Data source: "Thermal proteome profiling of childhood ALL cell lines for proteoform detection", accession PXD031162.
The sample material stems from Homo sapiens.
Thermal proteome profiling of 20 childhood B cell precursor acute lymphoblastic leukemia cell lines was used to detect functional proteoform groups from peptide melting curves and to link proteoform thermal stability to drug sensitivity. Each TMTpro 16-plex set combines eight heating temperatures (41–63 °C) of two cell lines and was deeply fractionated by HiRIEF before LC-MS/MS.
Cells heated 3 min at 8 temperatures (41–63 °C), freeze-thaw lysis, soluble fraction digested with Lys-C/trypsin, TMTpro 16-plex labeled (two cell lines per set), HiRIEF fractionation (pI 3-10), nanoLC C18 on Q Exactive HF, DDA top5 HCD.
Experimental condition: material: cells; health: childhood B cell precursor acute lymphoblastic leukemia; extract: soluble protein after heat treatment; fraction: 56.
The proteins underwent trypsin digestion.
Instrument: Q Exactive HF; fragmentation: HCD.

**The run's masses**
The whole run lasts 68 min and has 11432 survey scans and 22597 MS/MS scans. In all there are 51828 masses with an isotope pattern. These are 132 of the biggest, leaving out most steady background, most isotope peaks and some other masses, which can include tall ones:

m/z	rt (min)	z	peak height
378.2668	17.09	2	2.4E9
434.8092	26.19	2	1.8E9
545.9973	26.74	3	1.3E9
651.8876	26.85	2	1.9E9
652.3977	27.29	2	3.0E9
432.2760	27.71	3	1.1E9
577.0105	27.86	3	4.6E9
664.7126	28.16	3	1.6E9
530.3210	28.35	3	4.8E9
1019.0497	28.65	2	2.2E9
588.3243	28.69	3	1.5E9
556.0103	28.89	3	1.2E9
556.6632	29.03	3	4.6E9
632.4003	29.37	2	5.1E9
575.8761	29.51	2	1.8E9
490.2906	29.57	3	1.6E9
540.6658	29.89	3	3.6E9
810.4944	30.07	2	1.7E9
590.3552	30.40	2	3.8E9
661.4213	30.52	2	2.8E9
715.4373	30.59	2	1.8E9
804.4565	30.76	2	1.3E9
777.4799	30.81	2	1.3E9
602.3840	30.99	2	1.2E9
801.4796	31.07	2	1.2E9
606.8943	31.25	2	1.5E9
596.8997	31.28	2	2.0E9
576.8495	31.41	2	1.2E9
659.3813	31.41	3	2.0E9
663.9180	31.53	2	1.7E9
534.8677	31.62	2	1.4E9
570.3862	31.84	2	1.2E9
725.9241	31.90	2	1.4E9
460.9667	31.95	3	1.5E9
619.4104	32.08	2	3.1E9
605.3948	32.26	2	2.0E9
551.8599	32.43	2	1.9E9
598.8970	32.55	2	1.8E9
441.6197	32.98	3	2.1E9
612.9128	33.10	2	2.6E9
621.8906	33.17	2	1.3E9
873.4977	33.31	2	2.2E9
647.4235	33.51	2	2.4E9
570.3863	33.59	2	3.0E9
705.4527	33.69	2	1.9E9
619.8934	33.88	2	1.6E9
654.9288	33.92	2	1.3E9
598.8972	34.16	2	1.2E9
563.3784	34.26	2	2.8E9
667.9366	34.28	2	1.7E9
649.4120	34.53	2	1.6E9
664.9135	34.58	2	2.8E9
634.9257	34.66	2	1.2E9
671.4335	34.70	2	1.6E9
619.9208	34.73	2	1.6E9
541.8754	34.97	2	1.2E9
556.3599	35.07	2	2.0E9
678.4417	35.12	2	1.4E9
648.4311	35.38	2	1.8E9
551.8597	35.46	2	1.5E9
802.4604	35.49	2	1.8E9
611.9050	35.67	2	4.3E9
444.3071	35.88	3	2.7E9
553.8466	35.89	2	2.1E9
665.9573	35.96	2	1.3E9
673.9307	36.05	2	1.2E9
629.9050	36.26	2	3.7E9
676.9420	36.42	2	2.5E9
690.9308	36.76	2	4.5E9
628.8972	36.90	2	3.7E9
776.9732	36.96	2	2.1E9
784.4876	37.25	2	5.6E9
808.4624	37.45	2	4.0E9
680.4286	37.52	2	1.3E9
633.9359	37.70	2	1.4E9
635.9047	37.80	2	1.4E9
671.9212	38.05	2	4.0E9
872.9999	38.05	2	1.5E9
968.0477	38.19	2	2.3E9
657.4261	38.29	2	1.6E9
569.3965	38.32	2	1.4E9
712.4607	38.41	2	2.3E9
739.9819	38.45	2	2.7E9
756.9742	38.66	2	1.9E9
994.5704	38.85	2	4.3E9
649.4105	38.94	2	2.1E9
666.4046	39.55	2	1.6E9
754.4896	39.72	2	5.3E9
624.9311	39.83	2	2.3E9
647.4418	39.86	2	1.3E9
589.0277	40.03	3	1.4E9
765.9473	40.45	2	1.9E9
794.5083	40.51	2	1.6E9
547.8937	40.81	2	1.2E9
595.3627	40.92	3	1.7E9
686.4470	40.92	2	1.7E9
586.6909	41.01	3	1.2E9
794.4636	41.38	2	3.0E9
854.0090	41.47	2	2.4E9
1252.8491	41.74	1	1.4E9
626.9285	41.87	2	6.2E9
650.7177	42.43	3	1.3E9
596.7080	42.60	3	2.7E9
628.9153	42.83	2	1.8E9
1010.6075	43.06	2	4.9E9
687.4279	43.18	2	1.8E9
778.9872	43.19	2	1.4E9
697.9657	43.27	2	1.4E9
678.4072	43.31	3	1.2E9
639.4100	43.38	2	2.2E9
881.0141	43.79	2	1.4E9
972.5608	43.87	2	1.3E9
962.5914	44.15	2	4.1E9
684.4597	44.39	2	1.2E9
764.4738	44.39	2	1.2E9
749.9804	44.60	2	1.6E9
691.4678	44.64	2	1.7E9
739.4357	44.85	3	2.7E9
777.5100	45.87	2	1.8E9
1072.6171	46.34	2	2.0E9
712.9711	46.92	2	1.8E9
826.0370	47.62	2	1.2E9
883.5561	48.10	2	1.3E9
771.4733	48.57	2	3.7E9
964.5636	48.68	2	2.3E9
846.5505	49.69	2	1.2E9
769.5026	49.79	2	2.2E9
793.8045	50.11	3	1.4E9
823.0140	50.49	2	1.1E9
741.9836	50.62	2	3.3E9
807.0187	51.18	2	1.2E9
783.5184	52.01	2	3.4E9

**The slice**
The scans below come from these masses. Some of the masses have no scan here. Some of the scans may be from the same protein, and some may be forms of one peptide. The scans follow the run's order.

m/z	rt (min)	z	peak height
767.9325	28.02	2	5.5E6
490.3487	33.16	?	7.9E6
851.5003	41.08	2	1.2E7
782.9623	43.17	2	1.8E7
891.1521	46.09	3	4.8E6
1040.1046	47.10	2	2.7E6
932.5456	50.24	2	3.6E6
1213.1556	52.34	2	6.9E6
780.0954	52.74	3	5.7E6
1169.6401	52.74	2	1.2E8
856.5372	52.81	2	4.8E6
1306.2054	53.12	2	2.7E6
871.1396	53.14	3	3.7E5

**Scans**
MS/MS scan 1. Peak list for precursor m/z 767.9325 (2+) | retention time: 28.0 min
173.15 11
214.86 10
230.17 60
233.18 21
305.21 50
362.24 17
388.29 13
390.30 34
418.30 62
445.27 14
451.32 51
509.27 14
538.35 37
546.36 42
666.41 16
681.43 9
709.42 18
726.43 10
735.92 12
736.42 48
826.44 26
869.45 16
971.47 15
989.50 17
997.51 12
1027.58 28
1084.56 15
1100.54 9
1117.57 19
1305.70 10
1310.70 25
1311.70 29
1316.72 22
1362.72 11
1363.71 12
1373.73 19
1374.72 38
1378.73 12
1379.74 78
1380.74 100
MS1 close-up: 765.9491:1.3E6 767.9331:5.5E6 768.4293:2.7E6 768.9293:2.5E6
Best candidate: (tmtpro)-IQYC(cam)QSK(tmtpro) - almost certain, 99%
Explained peaks:
whole tag: 305.21
a1: 390.30
b1: 418.30
y1: 451.32
y2: 538.35
b2: 546.36
y3: 666.41
a3: 681.43
b3: 709.42
y4: 826.44
b4: 869.45
y5: 989.50
b5: 997.51
y6-17: 1100.54
y6: 1117.57

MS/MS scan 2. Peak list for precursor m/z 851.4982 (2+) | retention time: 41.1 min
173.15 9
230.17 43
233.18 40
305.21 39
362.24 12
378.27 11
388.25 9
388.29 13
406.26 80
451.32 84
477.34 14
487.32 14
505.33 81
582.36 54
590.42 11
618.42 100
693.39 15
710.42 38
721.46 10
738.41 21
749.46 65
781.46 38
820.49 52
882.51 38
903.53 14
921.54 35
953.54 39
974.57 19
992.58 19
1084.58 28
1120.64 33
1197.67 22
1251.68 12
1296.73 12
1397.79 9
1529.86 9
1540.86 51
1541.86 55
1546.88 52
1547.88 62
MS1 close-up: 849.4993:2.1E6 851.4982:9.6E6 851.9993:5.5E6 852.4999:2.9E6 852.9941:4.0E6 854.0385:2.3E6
Best candidate: (tmtpro)-TVLMATAQMK(tmtpro) - almost certain, 99%
Explained peaks:
whole tag: 305.21
a1: 378.27
b1: 406.26
y1: 451.32
a2: 477.34
b2-18: 487.32
b2: 505.33
y2: 582.36
a3: 590.42
b3: 618.42
y3-17: 693.39
y3: 710.42
a4: 721.46
b4: 749.46
y4: 781.46
b5: 820.49
y5: 882.51
b6-18: 903.53
b6: 921.54
y6: 953.54
b7-18: 974.57
b7: 992.58
y7: 1084.58
b8: 1120.64
y8: 1197.67
b9: 1251.68
y9: 1296.73

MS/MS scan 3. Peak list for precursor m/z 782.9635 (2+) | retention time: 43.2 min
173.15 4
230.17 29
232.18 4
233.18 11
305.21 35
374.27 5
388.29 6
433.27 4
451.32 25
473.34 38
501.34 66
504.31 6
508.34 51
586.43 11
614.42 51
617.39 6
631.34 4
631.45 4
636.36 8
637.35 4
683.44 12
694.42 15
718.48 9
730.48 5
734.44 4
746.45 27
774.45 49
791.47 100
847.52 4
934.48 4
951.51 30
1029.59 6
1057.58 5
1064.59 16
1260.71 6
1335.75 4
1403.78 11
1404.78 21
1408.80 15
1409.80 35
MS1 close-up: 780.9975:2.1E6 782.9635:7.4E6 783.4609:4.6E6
Best candidate: (tmtpro)-PVLC(cam)PWGK(tmtpro) - almost certain, 99%
Explained peaks:
whole tag: 305.21
a1: 374.27
y1: 451.32
a2: 473.34
b2: 501.34
y2: 508.34
a3: 586.43
b3: 614.42
y3: 694.42
a4: 746.45
b4: 774.45
y4: 791.47
y5-17: 934.48
y5: 951.51
a6: 1029.59
b6: 1057.58
y6: 1064.59

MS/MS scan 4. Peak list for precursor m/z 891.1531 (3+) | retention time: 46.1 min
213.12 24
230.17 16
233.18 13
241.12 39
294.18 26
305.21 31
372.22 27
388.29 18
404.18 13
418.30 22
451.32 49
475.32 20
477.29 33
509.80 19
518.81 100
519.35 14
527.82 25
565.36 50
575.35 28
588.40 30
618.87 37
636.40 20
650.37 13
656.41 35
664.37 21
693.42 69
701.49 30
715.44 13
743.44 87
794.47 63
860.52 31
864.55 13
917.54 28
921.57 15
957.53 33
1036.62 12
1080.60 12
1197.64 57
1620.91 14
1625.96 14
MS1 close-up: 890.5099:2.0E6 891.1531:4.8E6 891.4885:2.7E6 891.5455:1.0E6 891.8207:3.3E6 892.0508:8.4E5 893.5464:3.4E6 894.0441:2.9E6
Best candidate: (tmtpro)-ITHSPLTIC(cam)FPE(me)YTGANK(tmtpro) - highly likely, 90%
Explained peaks:
int PE(me)-28: 213.12
int PE(me): 241.12
whole tag: 305.21
b4^2+: 372.22
int PE(me)Y: 404.18
b1: 418.30
y1: 451.32
b6^2+: 477.29
b7-18^2+: 518.81
b2: 519.35
b7^2+: 527.82
y2: 565.36
b8-18^2+: 575.35
y3: 636.40
b3: 656.41
b9^2+: 664.37
y4: 693.42
a4: 715.44
b4: 743.44
y5: 794.47
y6: 957.53
b7-18: 1036.62
y8: 1197.64

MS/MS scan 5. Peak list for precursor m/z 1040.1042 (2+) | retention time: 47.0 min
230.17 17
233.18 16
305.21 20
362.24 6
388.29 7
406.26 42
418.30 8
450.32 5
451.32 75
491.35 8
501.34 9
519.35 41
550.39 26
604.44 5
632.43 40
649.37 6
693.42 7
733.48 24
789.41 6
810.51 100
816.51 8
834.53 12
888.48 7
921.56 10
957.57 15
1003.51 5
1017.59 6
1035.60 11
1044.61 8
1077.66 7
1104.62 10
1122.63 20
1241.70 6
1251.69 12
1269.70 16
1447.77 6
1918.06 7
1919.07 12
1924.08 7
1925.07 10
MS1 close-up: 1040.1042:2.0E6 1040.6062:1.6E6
Best candidate: (tmtpro)-TILTTSNSFPYVK(tmtpro) - almost certain, 99%
Explained peaks:
whole tag: 305.21
b1: 406.26
y1: 451.32
a2: 491.35
b2-18: 501.34
b2: 519.35
y2: 550.39
a3: 604.44
b3: 632.43
b4: 733.48
y4: 810.51
b5-18: 816.51
b5: 834.53
b6: 921.56
y5: 957.57
b7-18: 1017.59
b7: 1035.60
y6: 1044.61
b8-18: 1104.62
b8: 1122.63
a9: 1241.70
b9-18: 1251.69
b9: 1269.70
y10: 1447.77

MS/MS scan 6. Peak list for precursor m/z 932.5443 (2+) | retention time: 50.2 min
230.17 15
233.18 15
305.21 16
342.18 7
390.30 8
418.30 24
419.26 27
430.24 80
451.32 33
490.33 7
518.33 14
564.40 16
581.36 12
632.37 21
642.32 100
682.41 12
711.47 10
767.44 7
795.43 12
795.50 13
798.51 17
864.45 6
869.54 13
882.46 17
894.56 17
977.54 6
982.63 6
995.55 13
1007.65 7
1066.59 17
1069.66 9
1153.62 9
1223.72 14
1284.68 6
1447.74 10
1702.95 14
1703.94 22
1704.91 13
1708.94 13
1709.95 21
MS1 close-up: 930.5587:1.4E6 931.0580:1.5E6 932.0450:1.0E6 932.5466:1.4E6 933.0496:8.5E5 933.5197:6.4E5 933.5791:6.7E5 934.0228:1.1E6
Best candidate: (tmtpro)-NVNYSLASFLK(tmtpro) - almost certain, 99%
Explained peaks:
whole tag: 305.21
b1: 419.26
y1: 451.32
a2: 490.33
b2: 518.33
y2: 564.40
b3: 632.37
y3: 711.47
a4: 767.44
b4: 795.43
y4: 798.51
b5-18: 864.45
y5: 869.54
b5: 882.46
b6-18: 977.54
y6: 982.63
b6: 995.55
b7: 1066.59
y7: 1069.66
b8: 1153.62

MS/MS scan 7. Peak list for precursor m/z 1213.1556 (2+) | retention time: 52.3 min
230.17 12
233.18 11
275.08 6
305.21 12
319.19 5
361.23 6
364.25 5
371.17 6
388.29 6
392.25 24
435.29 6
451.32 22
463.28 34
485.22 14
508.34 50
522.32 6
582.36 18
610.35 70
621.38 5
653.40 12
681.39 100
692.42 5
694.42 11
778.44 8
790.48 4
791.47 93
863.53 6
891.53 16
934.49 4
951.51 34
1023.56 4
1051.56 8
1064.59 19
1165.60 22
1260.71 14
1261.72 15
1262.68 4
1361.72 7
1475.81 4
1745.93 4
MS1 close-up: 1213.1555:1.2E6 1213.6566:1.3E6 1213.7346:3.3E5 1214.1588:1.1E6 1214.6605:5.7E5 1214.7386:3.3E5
Compared with scan 3, this peptide measures about 860.38 Da heavier. Recurring here: that scan's y1, y2, y3, y4, y5 and y6. Moved by the same mass: scan 3's b2 to 1361.72 (b10 here).
Best candidate: (tmtpro)-SAFAPIC(cam)NPVLC(cam)PWGK(tmtpro) - almost certain, 99%
Explained peaks:
int C(cam)N: 275.08
whole tag: 305.21
a1: 364.25
int PIC(cam): 371.17
b1: 392.25
a2: 435.29
y1: 451.32
b2: 463.28
int PIC(cam)N: 485.22
y2: 508.34
a3: 582.36
b3: 610.35
a4: 653.40
b4: 681.39
y3: 694.42
b5: 778.44
y4: 791.47
a6: 863.53
b6: 891.53
y5-17: 934.49
y5: 951.51
a7: 1023.56
b7: 1051.56
y6: 1064.59
b8: 1165.60
y8: 1260.71
y8 13C: 1261.72
b10: 1361.72

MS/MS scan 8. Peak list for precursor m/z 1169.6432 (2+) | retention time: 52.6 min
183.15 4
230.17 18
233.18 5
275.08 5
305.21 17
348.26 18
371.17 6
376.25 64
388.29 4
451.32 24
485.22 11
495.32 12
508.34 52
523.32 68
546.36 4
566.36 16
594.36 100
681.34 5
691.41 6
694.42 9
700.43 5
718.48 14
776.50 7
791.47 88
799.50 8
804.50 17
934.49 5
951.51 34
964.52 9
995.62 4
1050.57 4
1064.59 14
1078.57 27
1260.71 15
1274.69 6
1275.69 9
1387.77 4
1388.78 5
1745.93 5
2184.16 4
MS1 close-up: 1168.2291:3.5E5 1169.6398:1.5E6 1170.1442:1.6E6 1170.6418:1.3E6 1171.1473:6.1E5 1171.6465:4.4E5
Relative to scan 7, this peptide measures about 87.02 Da lighter. The peaks in common include scan 7's y1, y2, y3, y4, y5, y6 and y8. Moved by the same mass: scan 7's b2 to 376.25 (b1 here), b3 to 523.32 (b2 here), b4 to 594.36 (b3 here), b5 to 691.41 (b4 here), b6 to 804.50 (b5 here).
Best candidate: (tmtpro)-AFAPIC(cam)NPVLC(cam)PWGK(tmtpro) - almost certain, 99%
Explained peaks:
int C(cam)N: 275.08
whole tag: 305.21
a1: 348.26
int PIC(cam): 371.17
b1: 376.25
y1: 451.32
int PIC(cam)N: 485.22
a2: 495.32
y2: 508.34
b2: 523.32
a3: 566.36
b3: 594.36
int PIC(cam)NPV: 681.34
b4: 691.41
y3: 694.42
a5: 776.50
y4: 791.47
b5: 804.50
y5: 951.51
b6: 964.52
a7: 1050.57
y6: 1064.59
b7: 1078.57
y8: 1260.71
b9: 1274.69
b9 13C: 1275.69
b10: 1387.77
b10 13C: 1388.78

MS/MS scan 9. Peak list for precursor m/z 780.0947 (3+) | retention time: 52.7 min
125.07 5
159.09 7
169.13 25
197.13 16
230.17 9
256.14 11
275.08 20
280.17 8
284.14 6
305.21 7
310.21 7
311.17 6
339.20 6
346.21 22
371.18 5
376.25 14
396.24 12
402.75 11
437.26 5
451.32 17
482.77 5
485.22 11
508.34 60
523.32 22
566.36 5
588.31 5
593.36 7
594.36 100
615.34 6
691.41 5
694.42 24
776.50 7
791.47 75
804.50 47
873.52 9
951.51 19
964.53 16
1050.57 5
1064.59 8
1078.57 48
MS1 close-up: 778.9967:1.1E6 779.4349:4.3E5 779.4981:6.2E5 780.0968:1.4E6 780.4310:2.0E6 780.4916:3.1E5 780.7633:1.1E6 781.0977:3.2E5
The same neutral mass as scan 8, at another charge and at about the same time. Shared peaks include that scan's b6, b7, y1, y2, y3, y4, y5 and y6.
Best candidate: (tmtpro)-AFAPIC(cam)NPVLC(cam)PWGK(tmtpro) - almost certain, 99%
Explained peaks:
Imm-W: 159.09
int PV-28: 169.13
int PV: 197.13
int PW-28: 256.14
int C(cam)N: 275.08
int PW: 284.14
whole tag: 305.21
int PVL: 310.21
int NPV: 311.17
y3-17^2+: 339.20
int PIC(cam): 371.18
b1: 376.25
y4^2+: 396.24
y1: 451.32
int PIC(cam)N: 485.22
y2: 508.34
b2: 523.32
a3: 566.36
b3: 594.36
b4: 691.41
y3: 694.42
a5: 776.50
y4: 791.47
b5: 804.50
y5: 951.51
b6: 964.53
a7: 1050.57
y6: 1064.59
b7: 1078.57

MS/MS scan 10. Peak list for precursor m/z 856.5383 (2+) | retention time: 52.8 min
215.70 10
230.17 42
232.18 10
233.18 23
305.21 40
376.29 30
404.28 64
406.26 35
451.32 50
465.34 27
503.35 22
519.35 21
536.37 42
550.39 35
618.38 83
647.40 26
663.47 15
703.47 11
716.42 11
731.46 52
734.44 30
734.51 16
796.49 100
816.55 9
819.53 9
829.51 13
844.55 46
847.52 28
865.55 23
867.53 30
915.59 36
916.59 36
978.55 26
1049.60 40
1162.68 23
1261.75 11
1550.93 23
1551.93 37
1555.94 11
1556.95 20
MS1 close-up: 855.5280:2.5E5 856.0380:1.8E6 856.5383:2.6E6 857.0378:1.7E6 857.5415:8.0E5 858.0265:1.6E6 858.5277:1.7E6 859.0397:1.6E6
Best candidate: (tmtpro)-TIQSIMAIVK(tmtpro) - almost certain, 99%
Explained peaks:
whole tag: 305.21
b1: 406.26
y1: 451.32
b2: 519.35
y2: 550.39
b3: 647.40
y3: 663.47
b4-18: 716.42
b4: 734.44
y4: 734.51
a5: 819.53
b5-18: 829.51
b5: 847.52
y5: 865.55
b7: 1049.60
b8: 1162.68
b9: 1261.75

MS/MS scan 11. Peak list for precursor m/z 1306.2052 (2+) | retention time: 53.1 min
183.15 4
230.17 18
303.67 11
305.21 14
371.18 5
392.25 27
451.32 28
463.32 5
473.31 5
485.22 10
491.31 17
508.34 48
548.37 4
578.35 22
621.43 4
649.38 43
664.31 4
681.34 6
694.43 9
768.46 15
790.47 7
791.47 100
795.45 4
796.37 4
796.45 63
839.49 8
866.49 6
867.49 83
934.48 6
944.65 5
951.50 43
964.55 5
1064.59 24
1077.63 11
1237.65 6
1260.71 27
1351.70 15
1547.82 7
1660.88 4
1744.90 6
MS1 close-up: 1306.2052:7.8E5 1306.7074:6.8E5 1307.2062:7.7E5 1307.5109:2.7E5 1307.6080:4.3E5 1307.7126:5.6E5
Compared with scan 7, the neutral mass is about 186.10 Da heavier. Shared peaks include that scan's b1, y1, y2, y3, y4, y5, y6 and y8. Moved by the same mass: that scan's b2 to 649.38 (b4 here), b3 to 796.45 (b5 here), b4 to 867.49 (b6 here), b5 to 964.55 (b7 here), b6 to 1077.63 (b8 here).
Best candidate: (tmtpro)-SVSAFAPIC(cam)NPVLC(cam)PWGK(tmtpro) - almost certain, 99%
Explained peaks:
whole tag: 305.21
int PIC(cam): 371.18
b1: 392.25
y1: 451.32
a2: 463.32
b2-18: 473.31
int PIC(cam)N: 485.22
b2: 491.31
y2: 508.34
b3: 578.35
b4: 649.38
int PIC(cam)NPV: 681.34
y3: 694.43
a5: 768.46
y4: 791.47
b5: 796.45
a6: 839.49
b6: 867.49
y5-17: 934.48
y5: 951.50
b7: 964.55
y6: 1064.59
b8: 1077.63
b9: 1237.65
y8: 1260.71
b10: 1351.70
b12: 1547.82

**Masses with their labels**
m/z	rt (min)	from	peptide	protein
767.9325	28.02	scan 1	(tmtpro)-IQYC(cam)QSK(tmtpro)	AKR1B1
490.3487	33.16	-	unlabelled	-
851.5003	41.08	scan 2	(tmtpro)-TVLMATAQMK(tmtpro)	DOCK11 (or a close relative)
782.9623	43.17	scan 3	(tmtpro)-PVLC(cam)PWGK(tmtpro)	ESD
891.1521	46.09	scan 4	(tmtpro)-ITHSPLTIC(cam)FPE(me)YTGANK(tmtpro)	GNAI2
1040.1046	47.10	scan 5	(tmtpro)-TILTTSNSFPYVK(tmtpro)	DOCK11
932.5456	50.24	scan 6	(tmtpro)-NVNYSLASFLK(tmtpro)	DOCK11
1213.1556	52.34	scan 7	(tmtpro)-SAFAPIC(cam)NPVLC(cam)PWGK(tmtpro)	ESD
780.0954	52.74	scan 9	(tmtpro)-AFAPIC(cam)NPVLC(cam)PWGK(tmtpro)	ESD
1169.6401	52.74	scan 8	(tmtpro)-AFAPIC(cam)NPVLC(cam)PWGK(tmtpro)	ESD
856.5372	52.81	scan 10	(tmtpro)-TIQSIMAIVK(tmtpro)	GNAI2
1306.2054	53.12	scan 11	(tmtpro)-SVSAFAPIC(cam)NPVLC(cam)PWGK(tmtpro)	ESD
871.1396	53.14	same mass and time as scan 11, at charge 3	(tmtpro)-SVSAFAPIC(cam)NPVLC(cam)PWGK(tmtpro)	ESD

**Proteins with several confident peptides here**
- Scans 2, 5 and 6: 3 peptides of Dedicator of cytokinesis protein 11 (DOCK11, Q5JSL3). These scans cover residues 1022-1032, 1582-1591 and 1887-1899 of its 2073 residues. 1 of the peptides could also come from a close relative.
- Scans 3, 7, 8, 9 and 11: 4 peptides of S-formylglutathione hydrolase (ESD, P10768). These scans cover residues 168-185 of its 282 residues.
- Scans 4 and 10: 2 peptides of Guanine nucleotide-binding protein G(i) subunit alpha-2 (GNAI2, P04899). These scans cover residues 77-86 and 279-296 of its 355 residues.